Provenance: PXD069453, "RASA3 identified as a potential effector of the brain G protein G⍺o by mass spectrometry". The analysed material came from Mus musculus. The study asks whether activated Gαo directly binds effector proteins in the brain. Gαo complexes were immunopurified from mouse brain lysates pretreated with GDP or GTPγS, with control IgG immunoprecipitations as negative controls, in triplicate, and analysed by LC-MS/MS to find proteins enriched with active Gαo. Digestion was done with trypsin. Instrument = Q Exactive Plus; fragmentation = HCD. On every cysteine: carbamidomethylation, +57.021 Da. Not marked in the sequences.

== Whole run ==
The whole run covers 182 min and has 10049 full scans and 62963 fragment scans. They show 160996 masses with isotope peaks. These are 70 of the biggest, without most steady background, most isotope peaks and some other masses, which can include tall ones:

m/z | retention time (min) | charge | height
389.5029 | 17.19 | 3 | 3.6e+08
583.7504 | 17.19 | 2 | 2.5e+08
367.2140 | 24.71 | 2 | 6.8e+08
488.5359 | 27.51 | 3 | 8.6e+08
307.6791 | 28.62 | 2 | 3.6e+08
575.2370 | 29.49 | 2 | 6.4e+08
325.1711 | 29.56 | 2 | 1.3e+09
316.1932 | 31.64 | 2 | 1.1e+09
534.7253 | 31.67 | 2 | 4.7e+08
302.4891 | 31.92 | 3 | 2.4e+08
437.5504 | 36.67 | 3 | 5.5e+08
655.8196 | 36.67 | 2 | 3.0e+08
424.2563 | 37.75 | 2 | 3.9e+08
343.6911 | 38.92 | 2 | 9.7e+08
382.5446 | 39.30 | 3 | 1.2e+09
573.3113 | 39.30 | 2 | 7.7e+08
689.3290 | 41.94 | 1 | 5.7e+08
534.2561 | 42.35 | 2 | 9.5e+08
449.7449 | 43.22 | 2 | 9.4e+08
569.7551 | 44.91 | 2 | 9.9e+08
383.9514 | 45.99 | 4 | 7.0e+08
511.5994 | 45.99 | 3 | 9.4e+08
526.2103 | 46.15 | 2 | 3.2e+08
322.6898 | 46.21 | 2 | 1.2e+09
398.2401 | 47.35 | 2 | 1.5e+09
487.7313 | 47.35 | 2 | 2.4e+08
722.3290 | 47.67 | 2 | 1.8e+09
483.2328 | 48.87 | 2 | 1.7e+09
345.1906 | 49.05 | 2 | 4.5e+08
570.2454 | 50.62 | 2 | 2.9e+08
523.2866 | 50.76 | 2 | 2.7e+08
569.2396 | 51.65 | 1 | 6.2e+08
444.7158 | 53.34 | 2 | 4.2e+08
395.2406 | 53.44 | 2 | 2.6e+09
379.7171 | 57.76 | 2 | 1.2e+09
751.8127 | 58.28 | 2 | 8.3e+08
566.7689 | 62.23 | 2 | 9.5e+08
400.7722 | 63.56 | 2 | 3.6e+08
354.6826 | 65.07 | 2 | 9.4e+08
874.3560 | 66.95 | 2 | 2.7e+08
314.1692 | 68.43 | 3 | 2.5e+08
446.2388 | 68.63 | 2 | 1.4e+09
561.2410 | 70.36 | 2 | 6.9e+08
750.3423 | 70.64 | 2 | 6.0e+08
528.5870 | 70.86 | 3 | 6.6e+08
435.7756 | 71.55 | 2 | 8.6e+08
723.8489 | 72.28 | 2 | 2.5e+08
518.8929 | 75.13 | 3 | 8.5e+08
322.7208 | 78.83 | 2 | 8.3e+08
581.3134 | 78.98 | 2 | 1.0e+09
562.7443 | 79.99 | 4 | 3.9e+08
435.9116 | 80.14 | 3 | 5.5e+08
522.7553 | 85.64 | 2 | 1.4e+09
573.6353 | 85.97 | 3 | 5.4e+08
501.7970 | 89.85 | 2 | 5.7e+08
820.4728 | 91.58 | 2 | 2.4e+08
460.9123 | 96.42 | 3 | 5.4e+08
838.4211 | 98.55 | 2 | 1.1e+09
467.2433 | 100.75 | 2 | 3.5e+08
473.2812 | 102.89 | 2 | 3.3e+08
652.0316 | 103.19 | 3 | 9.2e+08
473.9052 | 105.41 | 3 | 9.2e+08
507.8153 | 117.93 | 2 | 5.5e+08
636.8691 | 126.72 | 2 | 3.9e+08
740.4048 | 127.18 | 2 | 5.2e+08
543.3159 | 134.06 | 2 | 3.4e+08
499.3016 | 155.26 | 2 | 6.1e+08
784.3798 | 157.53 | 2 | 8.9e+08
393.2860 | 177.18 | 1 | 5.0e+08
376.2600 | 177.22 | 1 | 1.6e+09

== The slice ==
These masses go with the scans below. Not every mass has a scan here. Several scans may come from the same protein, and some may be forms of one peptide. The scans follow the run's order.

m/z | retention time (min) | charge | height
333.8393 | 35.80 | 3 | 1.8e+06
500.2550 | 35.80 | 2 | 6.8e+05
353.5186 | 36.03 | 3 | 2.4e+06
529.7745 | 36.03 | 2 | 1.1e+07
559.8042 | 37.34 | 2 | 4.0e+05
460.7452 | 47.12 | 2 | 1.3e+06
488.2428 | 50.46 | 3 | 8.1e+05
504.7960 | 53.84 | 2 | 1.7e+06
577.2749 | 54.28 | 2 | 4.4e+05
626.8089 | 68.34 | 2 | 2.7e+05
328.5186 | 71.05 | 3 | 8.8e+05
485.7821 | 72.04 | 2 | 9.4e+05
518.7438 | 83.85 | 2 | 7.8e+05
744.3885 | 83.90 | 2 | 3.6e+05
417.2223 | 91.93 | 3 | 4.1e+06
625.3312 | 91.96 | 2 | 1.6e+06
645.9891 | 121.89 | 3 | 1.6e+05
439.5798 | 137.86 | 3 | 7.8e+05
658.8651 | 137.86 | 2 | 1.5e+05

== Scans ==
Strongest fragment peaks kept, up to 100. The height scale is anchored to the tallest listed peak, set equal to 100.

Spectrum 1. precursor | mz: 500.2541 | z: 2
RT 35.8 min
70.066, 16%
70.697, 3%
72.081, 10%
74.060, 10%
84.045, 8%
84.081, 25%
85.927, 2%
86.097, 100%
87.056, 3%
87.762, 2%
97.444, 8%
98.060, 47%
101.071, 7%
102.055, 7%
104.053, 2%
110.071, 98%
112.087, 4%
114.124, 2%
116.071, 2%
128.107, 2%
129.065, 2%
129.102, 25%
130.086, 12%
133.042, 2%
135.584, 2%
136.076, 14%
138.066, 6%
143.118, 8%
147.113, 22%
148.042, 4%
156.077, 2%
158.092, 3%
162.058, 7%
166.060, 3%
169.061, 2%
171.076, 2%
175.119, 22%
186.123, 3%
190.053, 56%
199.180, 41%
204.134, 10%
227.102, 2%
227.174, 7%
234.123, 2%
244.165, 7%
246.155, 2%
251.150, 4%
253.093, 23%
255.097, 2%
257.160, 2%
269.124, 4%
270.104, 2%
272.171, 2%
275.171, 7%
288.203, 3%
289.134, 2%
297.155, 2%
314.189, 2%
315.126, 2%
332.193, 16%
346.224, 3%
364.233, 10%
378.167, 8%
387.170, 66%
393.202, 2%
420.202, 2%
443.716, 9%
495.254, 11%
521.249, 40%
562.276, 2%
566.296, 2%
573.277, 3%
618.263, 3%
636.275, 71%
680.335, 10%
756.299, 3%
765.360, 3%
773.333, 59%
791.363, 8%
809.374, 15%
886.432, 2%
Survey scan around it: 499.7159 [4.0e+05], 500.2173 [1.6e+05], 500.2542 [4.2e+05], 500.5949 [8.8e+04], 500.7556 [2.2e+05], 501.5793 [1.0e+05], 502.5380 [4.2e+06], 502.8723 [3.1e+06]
Potential peptides:
  LIHDTNMR (0.99)
Source protein: Synaptic vesicle glycoprotein 2C (Sv2c, Q69ZS6)
Peak annotations: imm. T = 74.060; imm. L/I = 86.097; imm. N = 87.056; imm. M = 104.053; imm. H = 110.071; imm. R-NH3 = 112.087; y1-NH3 = 158.092; y1 = 175.119; a2 = 199.180; b2 = 227.174; int(IH) = 251.150; int(HD) = 253.093; y2-NH3 = 289.134; b3-H2O = 346.224; b3 = 364.233; y6-H2O++ = 378.167; y6++ = 387.170; y3 = 420.202; y7++ = 443.716; y4 = 521.249; y5-H2O = 618.263; y5 = 636.275; y6 = 773.333

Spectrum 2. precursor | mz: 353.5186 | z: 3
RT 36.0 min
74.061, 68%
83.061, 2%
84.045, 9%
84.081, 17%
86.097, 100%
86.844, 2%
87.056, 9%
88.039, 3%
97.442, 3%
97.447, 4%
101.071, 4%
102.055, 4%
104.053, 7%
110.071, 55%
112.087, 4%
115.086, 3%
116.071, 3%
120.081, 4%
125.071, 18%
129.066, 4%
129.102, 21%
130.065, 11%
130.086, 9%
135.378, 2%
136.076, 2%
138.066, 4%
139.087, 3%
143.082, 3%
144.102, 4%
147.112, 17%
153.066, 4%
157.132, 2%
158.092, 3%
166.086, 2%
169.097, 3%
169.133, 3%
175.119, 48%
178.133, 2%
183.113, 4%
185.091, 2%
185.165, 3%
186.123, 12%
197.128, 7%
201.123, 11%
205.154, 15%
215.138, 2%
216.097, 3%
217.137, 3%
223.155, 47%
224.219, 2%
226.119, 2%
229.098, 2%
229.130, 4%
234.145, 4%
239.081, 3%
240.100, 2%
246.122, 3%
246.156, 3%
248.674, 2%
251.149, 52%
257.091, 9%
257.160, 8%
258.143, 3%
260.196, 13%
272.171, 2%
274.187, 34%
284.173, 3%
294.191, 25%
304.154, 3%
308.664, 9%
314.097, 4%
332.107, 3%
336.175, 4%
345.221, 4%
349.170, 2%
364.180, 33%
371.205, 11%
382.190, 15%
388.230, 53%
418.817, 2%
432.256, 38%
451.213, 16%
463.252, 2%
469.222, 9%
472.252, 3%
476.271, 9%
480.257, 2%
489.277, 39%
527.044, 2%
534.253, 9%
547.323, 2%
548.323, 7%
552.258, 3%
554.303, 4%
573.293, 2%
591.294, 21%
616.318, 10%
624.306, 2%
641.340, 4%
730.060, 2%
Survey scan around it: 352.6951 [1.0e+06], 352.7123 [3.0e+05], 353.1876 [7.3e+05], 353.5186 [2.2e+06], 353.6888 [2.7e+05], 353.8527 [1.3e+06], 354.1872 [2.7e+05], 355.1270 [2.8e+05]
Potential peptides:
  HIMSTTNVR (0.99)
Source protein: Vesicular glutamate transporter 1 (Slc17a7, Q3TXX4)
Peak annotations: imm. T = 74.061; imm. L/I = 86.097; imm. N = 87.056; imm. M = 104.053; imm. H = 110.071; imm. R-NH3 = 112.087; y1-NH3 = 158.092; y1 = 175.119; int(TN) = 216.097; a2 = 223.155; b2 = 251.149; y2-NH3 = 257.160; y2 = 274.187; b3-H2O = 364.180; y3-NH3 = 371.205; b3 = 382.190; y3 = 388.230; b4-H2O = 451.213; b4 = 469.222; y4-NH3 = 472.252; y4 = 489.277; b5-H2O = 552.258; y5-NH3 = 573.293

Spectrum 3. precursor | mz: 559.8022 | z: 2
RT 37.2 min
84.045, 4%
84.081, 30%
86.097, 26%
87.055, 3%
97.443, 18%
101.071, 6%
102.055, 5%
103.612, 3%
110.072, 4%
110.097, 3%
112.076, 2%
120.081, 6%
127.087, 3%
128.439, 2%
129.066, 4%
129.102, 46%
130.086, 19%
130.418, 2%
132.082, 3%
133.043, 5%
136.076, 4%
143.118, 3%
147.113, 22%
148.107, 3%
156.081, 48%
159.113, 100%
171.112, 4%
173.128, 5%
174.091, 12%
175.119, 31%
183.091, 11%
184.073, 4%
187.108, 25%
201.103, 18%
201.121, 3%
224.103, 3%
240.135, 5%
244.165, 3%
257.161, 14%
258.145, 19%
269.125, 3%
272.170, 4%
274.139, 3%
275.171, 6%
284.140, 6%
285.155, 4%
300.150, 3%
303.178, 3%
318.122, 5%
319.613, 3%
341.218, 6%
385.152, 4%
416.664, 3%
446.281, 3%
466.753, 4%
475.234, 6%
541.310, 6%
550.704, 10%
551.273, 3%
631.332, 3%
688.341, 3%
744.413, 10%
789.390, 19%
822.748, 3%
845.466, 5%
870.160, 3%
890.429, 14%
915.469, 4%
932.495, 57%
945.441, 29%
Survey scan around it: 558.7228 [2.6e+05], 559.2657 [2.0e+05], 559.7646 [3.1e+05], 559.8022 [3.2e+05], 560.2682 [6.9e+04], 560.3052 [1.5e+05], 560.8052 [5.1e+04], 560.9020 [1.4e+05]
Potential peptides:
  SVSTLRPCAK (0.99)
Source protein: Protein MON2 homolog (Mon2, Q80TL7)
Peak annotations: imm. K-NH3 = 84.081; imm. L/I = 86.097; y1-H2O = 129.102; y1-NH3 = 130.086; imm. C(cam) = 133.043; y1 = 147.113; a2 = 159.113; b2 = 187.108; y2-NH3 = 201.121; b3 = 274.139; y8++ = 466.753; y4 = 475.234; y5 = 631.332; y6 = 744.413; y7 = 845.466; y8-NH3 = 915.469; y8 = 932.495

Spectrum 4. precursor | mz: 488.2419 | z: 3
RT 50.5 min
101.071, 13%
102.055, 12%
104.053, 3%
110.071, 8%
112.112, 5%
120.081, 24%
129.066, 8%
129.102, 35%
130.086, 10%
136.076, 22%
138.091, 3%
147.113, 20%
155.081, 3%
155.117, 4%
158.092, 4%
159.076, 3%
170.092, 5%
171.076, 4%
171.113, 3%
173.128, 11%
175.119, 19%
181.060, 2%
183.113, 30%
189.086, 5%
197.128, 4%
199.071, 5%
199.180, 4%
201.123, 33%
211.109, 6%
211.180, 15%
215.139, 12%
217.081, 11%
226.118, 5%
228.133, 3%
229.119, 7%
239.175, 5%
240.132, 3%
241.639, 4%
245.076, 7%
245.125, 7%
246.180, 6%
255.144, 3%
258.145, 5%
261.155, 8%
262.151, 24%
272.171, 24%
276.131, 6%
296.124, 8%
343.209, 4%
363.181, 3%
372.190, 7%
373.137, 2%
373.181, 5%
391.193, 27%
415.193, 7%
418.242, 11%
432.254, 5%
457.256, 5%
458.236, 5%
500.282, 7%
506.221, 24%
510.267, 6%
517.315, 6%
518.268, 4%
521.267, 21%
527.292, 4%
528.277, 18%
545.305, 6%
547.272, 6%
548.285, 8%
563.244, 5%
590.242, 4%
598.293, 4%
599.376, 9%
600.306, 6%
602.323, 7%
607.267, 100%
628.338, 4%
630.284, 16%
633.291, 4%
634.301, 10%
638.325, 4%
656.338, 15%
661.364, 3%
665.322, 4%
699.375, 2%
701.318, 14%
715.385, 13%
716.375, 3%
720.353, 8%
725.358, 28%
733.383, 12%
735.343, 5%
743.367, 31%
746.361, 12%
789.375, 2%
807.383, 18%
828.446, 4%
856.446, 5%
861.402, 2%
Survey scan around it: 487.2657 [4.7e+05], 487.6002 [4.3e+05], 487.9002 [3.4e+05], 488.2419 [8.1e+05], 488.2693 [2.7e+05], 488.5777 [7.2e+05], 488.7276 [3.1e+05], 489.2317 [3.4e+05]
Potential peptides:
  EREIQSITDESR (0.99)
Source protein: Solute carrier family 12 member 5 (Slc12a5, Q91V14)
Peak annotations: imm. Q = 101.071; a1 = 102.055; y1-NH3 = 158.092; y1 = 175.119; y2-NH3 = 245.125; y2 = 262.151; b6-H2O++ = 363.181; b6++ = 372.190; y3-H2O = 373.181; y3 = 391.193; b3 = 415.193; a4 = 500.282; y4 = 506.221; b4-H2O = 510.267; int(REIQ) = 527.292; b4 = 528.277; y5-NH3 = 590.242; y5 = 607.267; a5 = 628.338; b5-H2O = 638.325; b5 = 656.338; y6 = 720.353; b6-H2O = 725.358; b6 = 743.367; y7-H2O = 789.375; y7 = 807.383; b7 = 856.446

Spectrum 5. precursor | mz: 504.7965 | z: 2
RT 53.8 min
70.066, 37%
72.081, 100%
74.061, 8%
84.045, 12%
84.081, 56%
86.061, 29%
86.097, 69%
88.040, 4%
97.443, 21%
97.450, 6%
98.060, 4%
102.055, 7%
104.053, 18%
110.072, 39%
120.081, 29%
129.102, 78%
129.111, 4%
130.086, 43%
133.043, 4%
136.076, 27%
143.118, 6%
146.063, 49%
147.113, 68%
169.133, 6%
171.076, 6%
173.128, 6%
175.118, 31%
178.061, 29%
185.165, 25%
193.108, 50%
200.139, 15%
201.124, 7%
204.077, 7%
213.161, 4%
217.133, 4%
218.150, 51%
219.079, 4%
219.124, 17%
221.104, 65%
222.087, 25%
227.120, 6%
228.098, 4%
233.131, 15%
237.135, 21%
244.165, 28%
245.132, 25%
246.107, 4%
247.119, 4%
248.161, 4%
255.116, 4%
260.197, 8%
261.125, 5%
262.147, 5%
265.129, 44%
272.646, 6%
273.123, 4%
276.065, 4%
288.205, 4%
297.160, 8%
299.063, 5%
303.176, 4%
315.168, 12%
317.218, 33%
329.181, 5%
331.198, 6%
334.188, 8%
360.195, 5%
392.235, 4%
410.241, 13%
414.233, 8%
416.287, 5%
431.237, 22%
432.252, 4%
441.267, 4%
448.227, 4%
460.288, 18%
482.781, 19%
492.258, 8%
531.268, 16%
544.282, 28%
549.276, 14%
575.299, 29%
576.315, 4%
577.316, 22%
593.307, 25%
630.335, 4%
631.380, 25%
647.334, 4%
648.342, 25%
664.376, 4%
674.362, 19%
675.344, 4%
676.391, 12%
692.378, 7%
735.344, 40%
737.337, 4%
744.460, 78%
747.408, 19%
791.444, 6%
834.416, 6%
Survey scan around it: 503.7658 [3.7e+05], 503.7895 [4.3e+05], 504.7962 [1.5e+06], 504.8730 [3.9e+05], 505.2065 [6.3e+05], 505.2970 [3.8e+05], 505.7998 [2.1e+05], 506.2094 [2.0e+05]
Potential peptides:
  [Delta:H(2)C(2)]-THINTVVAK (0.85)
  something else (0.15)
Source protein: Reticulon-1 (Rtn1, Q8K0T0)
Peak annotations: imm. V = 72.081; imm. T = 74.061; imm. K-NH3 = 84.081; imm. L/I = 86.097; imm. H = 110.072; y1-H2O = 129.102; y1-NH3 = 130.086; y1 = 147.113; y2-H2O = 200.139; y2-NH3 = 201.124; y2 = 218.150; a2 = 237.135; b2-H2O = 247.119; b2 = 265.129; b5++ = 297.160; int(NTV) = 315.168; y3 = 317.218; int(INT) = 329.181; int(NTVV) = 414.233; y4 = 416.287; y8-H2O++ = 432.252; y8++ = 441.267; b4 = 492.258; b5-H2O = 575.299; b5 = 593.307; y6 = 631.380; a6 = 664.376; b6-H2O = 674.362; b6-NH3 = 675.344; b6 = 692.378; y7 = 744.460; b7 = 791.444

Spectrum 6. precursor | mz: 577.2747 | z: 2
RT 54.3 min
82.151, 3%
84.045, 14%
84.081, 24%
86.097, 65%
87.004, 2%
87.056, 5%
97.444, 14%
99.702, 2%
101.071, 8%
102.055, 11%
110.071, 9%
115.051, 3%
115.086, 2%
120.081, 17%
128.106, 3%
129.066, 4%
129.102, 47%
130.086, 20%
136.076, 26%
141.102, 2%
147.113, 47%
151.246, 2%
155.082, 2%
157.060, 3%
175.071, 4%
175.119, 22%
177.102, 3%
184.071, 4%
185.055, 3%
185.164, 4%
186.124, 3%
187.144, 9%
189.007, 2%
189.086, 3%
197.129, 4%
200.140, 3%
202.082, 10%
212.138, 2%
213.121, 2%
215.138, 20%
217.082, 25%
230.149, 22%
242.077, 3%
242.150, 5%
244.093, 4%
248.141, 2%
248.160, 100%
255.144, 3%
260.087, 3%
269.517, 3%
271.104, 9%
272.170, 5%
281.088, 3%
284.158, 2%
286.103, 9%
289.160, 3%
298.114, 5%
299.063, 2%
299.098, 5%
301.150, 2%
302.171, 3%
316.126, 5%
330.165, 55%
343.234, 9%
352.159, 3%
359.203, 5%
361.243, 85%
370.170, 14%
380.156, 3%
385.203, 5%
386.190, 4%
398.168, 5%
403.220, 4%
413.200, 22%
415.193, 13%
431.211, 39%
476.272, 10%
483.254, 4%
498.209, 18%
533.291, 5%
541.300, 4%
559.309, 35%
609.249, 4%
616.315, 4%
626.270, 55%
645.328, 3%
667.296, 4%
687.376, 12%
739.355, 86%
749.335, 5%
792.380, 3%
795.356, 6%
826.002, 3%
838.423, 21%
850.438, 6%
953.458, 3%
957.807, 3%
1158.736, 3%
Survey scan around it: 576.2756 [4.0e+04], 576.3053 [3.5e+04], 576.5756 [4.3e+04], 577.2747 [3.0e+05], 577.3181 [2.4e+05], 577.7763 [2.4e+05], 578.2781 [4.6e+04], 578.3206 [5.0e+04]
Potential peptides:
  GGSNVIQCYR (0.99)
Source protein: Actin-binding LIM protein 3 (Ablim3, Q69ZX8)
Peak annotations: imm. Q-NH3 = 84.045; imm. L/I = 86.097; a2 = 87.056; imm. Q = 101.071; b2 = 115.051; imm. Y = 136.076; y1 = 175.119; b3-H2O = 184.071; b3 = 202.082; b4-H2O = 298.114; b4-NH3 = 299.098; int(SNV) = 301.150; b4 = 316.126; b5-NH3 = 398.168; b5 = 415.193; y3 = 498.209; y4-NH3 = 609.249; y4 = 626.270; y5 = 739.355; y6 = 838.423

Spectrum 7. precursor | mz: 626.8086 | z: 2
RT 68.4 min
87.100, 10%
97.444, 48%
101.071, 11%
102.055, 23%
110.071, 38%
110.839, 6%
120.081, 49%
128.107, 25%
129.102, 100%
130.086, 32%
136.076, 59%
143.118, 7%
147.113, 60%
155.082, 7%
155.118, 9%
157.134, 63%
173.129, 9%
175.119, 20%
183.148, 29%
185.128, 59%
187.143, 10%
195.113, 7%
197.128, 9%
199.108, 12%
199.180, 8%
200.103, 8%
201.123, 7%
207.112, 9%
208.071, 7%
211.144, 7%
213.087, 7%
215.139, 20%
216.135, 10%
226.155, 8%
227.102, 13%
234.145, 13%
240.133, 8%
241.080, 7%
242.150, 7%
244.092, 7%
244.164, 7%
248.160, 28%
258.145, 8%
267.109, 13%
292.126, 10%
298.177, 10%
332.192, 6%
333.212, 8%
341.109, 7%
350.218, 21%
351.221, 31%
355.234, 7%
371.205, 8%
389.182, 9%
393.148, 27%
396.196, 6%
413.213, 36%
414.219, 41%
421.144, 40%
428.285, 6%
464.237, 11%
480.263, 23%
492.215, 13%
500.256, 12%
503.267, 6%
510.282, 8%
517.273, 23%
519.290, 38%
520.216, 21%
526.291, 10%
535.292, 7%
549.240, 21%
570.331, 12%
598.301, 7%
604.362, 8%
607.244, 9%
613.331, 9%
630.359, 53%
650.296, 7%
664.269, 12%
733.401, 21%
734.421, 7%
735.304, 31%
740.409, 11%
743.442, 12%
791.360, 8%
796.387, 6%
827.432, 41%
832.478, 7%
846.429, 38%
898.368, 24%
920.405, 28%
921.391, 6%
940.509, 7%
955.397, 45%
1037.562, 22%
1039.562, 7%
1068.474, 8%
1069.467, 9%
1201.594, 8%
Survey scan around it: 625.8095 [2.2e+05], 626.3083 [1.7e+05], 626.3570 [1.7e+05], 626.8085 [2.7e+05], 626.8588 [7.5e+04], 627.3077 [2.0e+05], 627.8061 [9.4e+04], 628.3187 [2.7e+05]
Potential peptides:
  ALLGYADNQCK (0.85)
  something else (0.15)
Peak annotations: imm. Q = 101.071; y1-H2O = 129.102; y1-NH3 = 130.086; imm. Y = 136.076; y1 = 147.113; a2 = 157.134; b2 = 185.128; int(GYA) = 292.126; b4 = 355.234; y4 = 549.240; y5 = 664.269; y6 = 735.304; y7 = 898.368; y8 = 955.397; y9 = 1068.474

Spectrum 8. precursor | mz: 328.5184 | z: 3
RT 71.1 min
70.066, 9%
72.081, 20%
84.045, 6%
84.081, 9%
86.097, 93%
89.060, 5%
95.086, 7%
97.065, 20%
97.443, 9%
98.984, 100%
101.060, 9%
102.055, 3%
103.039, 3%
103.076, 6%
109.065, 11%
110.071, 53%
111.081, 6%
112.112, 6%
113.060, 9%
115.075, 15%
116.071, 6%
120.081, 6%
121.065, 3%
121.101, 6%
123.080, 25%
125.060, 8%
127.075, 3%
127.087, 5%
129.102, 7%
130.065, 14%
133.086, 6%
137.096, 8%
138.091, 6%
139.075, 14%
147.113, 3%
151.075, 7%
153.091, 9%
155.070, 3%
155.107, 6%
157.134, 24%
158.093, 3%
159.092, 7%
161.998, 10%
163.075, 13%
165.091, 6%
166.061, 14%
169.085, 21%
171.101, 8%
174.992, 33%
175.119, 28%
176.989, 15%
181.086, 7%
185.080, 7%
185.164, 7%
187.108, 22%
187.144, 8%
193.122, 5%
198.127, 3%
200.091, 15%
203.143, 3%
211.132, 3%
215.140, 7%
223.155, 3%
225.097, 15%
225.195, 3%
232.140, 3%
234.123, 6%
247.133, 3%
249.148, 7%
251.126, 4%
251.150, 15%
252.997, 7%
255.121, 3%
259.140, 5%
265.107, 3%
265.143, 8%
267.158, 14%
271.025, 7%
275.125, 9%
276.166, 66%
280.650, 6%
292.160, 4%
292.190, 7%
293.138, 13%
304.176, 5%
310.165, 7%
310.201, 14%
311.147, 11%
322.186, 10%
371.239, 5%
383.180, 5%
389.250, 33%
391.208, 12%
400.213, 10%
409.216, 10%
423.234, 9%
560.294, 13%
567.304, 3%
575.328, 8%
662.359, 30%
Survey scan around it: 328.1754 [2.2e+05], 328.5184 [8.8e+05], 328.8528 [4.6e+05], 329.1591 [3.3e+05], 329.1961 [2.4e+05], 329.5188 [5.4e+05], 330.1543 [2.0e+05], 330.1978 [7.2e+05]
Potential peptides:
  AIHSWLTR (0.99)
Source protein: Proteasome subunit beta type-4 (Psmb4, P99026)
Peak annotations: imm. L/I = 86.097; imm. H = 110.071; a2 = 157.134; y1-NH3 = 158.093; imm. W = 159.092; y1 = 175.119; y2-NH3 = 259.140; y2 = 276.166; b3-H2O = 304.176; b3 = 322.186; y3-H2O = 371.239; y3 = 389.250; b4-H2O = 391.208; y6++ = 400.213; b4 = 409.216; y4 = 575.328; y5 = 662.359

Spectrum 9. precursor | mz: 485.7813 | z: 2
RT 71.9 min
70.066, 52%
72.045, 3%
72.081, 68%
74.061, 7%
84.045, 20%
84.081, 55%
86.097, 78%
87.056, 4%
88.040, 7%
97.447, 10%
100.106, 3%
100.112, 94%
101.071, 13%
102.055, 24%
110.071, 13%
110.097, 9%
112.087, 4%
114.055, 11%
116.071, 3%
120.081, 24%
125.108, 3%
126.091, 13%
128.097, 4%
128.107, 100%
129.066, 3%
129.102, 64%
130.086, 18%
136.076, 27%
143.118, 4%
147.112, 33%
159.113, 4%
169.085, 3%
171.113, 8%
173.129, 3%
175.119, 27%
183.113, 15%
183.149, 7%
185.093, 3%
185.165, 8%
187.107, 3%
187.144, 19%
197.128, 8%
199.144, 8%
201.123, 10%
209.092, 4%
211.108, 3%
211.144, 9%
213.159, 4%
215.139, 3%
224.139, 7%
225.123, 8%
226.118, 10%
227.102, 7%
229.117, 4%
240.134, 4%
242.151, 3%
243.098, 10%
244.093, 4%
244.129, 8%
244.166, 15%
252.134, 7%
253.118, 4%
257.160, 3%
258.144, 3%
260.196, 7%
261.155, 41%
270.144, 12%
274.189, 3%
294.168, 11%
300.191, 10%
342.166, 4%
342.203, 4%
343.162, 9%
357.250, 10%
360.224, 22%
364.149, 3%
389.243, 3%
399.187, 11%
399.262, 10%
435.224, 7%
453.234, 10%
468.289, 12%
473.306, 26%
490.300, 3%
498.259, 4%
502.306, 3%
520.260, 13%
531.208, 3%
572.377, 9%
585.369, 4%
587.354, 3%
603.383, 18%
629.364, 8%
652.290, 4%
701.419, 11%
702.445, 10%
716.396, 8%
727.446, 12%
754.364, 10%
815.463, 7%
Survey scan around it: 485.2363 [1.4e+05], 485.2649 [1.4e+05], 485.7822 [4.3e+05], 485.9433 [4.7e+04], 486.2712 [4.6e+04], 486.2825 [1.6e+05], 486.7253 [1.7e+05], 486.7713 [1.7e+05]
Potential peptides:
  [Acetyl]-LNEVIVNK (0.90)
Source protein: Solute carrier family 12 member 5 (Slc12a5, Q91V14) (or a close relative)
Peak annotations: imm. V = 72.081; imm. E-H2O = 84.045; imm. K-NH3 = 84.081; imm. L/I = 86.097; imm. N = 87.056; imm. E = 102.055; a1 = 128.107; y1-H2O = 129.102; y1-NH3 = 130.086; y1 = 147.112; a2 = 242.151; y2-NH3 = 244.129; b2-H2O = 252.134; b2-NH3 = 253.118; y2 = 261.155; b2 = 270.144; y6-H2O++ = 342.203; int(NEV) = 343.162; y3 = 360.224; b3 = 399.187; y4 = 473.306; b4 = 498.259; y5 = 572.377; y6 = 701.419; y7 = 815.463

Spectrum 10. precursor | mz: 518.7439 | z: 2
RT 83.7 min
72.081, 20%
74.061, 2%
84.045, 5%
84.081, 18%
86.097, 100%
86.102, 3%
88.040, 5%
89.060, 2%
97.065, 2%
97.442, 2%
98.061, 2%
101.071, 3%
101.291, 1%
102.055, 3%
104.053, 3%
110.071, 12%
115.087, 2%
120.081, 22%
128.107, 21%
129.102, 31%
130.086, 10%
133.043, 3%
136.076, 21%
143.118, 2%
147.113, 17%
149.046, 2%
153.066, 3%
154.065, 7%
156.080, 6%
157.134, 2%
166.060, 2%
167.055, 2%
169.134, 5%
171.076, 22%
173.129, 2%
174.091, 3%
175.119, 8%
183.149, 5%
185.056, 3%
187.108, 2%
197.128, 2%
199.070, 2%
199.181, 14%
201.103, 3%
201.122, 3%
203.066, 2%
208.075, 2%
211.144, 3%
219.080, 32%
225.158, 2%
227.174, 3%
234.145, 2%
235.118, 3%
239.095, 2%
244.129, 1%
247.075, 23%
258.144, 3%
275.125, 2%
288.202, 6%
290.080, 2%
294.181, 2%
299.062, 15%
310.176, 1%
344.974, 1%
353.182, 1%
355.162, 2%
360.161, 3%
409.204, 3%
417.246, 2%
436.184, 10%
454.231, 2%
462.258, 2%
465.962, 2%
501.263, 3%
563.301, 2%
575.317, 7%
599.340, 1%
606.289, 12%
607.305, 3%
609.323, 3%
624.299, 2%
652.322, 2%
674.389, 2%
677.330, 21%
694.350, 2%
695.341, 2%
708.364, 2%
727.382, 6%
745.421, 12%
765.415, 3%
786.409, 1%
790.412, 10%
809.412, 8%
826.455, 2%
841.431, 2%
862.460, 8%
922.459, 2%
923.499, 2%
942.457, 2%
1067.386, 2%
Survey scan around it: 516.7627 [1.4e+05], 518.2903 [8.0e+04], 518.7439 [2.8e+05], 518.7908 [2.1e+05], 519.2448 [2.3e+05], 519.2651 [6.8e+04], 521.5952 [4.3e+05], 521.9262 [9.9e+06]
Potential peptides:
  DMLAGICEK (0.99)
Source protein: Regulator of G-protein signaling 14 (Rgs14, P97492)
Peak annotations: imm. E-H2O = 84.045; imm. K-NH3 = 84.081; imm. L/I = 86.097; a1 = 88.040; imm. E = 102.055; imm. M = 104.053; y1-H2O = 129.102; y1-NH3 = 130.086; imm. C(cam) = 133.043; y1 = 147.113; a2 = 219.080; b2 = 247.075; y2-H2O = 258.144; b3 = 360.161; y3 = 436.184; y5 = 606.289; y6 = 677.330; y7 = 790.412

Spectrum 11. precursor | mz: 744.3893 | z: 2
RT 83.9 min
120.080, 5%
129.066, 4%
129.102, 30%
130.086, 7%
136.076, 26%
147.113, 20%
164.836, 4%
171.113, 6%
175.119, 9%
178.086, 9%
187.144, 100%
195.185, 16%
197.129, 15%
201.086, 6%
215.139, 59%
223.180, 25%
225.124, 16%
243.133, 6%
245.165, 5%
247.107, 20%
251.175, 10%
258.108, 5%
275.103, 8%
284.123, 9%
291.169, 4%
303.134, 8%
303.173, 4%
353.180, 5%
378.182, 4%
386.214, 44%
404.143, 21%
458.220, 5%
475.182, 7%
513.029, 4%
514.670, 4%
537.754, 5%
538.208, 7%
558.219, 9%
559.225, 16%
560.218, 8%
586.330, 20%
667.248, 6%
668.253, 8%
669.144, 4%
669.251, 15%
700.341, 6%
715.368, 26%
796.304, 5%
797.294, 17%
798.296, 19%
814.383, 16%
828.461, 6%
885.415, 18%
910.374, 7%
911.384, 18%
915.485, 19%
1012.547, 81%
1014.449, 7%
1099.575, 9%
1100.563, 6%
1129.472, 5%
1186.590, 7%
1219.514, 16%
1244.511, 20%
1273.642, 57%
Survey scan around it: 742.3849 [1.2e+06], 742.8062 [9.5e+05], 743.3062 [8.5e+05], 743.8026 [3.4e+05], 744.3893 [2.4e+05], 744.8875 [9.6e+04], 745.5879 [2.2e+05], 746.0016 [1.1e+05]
Potential peptides:
  TISSSPSIESLPGGR (0.99)
Source protein: TBC1 domain family member 5 (Tbc1d5, Q80XQ2)
Peak annotations: y1 = 175.119; a2 = 187.144; b2-H2O = 197.129; b2 = 215.139; int(IE-H2O) = 225.124; int(IE) = 243.133; y4 = 386.214; b5-H2O = 458.220; y6 = 586.330; y7 = 715.368; y8 = 828.461; y9 = 915.485; y10 = 1012.547; y11 = 1099.575; y12 = 1186.590; y13 = 1273.642

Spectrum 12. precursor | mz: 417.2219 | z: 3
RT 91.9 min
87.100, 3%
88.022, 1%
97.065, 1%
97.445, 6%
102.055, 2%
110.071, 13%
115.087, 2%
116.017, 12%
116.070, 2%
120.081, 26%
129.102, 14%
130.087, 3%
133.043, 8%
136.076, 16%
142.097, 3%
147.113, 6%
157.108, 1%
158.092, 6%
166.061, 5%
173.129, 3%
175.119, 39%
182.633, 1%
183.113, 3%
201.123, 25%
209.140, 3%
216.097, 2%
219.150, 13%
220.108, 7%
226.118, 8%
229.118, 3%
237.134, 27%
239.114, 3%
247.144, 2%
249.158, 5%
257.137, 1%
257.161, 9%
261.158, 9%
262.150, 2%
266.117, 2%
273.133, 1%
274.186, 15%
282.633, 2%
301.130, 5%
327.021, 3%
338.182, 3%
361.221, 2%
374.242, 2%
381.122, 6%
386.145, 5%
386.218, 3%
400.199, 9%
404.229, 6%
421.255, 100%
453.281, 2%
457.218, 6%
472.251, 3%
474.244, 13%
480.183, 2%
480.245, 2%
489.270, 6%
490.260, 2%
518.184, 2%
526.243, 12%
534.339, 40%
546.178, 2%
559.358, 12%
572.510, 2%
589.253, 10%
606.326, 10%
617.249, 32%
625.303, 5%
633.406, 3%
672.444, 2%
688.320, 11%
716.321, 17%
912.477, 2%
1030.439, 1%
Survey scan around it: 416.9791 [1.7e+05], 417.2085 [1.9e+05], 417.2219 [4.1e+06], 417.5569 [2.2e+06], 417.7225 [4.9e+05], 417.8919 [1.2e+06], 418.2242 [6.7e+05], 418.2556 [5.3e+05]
Potential peptides:
  VHYGCVIFVR (0.99)
Source protein: Vesicular glutamate transporter 1 (Slc17a7, Q3TXX4) (or a close relative)
Peak annotations: imm. H = 110.071; imm. F = 120.081; imm. C(cam) = 133.043; imm. Y = 136.076; y1-H2O = 157.108; y1-NH3 = 158.092; y1 = 175.119; a2 = 209.140; int(FV-CO) = 219.150; b4-H2O++ = 220.108; b2 = 237.134; int(FV) = 247.144; y2-NH3 = 257.161; int(IF) = 261.158; int(HY-CO) = 273.133; y2 = 274.186; int(HY) = 301.130; int(YGC) = 381.122; b3 = 400.199; y3-NH3 = 404.229; y3 = 421.255; b4 = 457.218; int(HYGC) = 518.184; y4 = 534.339; a5 = 589.253; b5 = 617.249; y5 = 633.406; a6 = 688.320; b6 = 716.321

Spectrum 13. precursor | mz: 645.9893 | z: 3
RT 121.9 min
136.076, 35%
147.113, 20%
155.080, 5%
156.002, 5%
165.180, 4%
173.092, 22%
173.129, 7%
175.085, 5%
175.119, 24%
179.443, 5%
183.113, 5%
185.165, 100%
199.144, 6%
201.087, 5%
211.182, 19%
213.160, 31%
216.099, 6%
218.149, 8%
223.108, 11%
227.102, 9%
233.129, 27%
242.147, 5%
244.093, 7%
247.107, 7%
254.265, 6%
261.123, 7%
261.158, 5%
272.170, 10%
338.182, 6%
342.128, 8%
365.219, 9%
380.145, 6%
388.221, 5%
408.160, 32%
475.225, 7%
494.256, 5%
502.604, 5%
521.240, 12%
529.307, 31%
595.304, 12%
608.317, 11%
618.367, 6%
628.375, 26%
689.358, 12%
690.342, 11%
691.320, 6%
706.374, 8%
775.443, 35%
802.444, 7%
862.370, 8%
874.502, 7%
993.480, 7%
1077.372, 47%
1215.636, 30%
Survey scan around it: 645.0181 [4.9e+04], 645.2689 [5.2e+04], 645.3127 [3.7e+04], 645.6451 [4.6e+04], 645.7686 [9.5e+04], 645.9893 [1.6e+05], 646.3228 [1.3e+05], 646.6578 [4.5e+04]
Potential peptides:
  EAPYM[Oxidation]LPEDVFVEKPR (0.99)
Source protein: Protein EFR3 homolog B (Efr3b, Q6ZQ18)
Peak annotations: imm. Y = 136.076; a2 = 173.092; y1 = 175.119; b2 = 201.087; y2 = 272.170; int(PED) = 342.128; y6++ = 388.221; int(PYM[Oxidation]) = 408.160; int(PYM[Oxidation]L) = 521.240; y4 = 529.307; y10++ = 608.317; y5 = 628.375; y6 = 775.443; y7 = 874.502; y10 = 1215.636

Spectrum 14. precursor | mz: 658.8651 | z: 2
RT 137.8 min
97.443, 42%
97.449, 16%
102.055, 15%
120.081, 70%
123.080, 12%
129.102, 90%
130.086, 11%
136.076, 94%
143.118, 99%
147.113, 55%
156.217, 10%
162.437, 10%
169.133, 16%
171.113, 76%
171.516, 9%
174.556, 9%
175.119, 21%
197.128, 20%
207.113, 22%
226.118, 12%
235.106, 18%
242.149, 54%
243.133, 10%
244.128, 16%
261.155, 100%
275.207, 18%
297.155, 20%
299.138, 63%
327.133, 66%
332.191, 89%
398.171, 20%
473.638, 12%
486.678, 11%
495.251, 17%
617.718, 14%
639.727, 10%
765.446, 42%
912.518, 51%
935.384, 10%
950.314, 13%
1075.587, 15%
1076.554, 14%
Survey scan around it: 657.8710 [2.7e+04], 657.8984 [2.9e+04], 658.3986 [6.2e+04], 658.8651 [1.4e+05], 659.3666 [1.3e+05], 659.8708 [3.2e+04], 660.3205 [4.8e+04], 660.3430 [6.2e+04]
Potential peptides:
  GLAYFTEFLKK (0.99)
Source protein: Regulator of G-protein signaling 14 (Rgs14, P97492)
Peak annotations: imm. E = 102.055; imm. F = 120.081; y1-H2O = 129.102; y1-NH3 = 130.086; imm. Y = 136.076; a2 = 143.118; y1 = 147.113; b2 = 171.113; int(AY-CO) = 207.113; int(AY) = 235.106; b3 = 242.149; y2 = 275.207; y6 = 765.446; y7 = 912.518; y8 = 1075.587

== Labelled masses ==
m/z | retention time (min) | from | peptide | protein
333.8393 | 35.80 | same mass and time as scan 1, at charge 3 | LIHDTNMR | Sv2c
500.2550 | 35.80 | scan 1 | LIHDTNMR | Sv2c
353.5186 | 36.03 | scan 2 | HIMSTTNVR | Slc17a7
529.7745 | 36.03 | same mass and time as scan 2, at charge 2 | HIMSTTNVR | Slc17a7
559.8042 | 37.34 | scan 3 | SVSTLRPCAK | Mon2
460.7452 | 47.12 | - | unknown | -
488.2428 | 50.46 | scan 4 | EREIQSITDESR | Slc12a5
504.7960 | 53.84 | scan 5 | [Delta:H(2)C(2)]-THINTVVAK | Rtn1
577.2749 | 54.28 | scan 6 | GGSNVIQCYR | Ablim3
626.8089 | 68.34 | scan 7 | ALLGYADNQCK | -
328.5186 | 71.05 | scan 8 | AIHSWLTR | Psmb4
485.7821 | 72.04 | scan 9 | [Acetyl]-LNEVIVNK | Slc12a5 (or a close relative)
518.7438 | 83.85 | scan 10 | DMLAGICEK | Rgs14
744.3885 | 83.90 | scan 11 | TISSSPSIESLPGGR | Tbc1d5
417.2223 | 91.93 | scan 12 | VHYGCVIFVR | Slc17a7 (or a close relative)
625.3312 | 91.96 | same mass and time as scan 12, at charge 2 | VHYGCVIFVR | Slc17a7 (or a close relative)
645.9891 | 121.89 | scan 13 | EAPYM[Oxidation]LPEDVFVEKPR | Efr3b
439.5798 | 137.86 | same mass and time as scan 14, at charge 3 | GLAYFTEFLKK | Rgs14
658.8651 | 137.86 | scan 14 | GLAYFTEFLKK | Rgs14

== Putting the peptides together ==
- Scans 2 and 12: 2 peptides of Vesicular glutamate transporter 1 (Slc17a7, Q3TXX4). These scans cover residues 167-176 and 369-377 of its 560 residues. 1 of the peptides could also come from a close relative.
- Scans 4 and 9: 2 peptides of Solute carrier family 12 member 5 (Slc12a5, Q91V14). These scans cover residues 950-961 and 1078-1085 of its 1138 residues. 1 of the peptides could also come from a close relative.
- Scans 10 and 14: 2 peptides of Regulator of G-protein signaling 14 (Rgs14, P97492). These scans cover residues 77-87 and 327-335 of its 547 residues.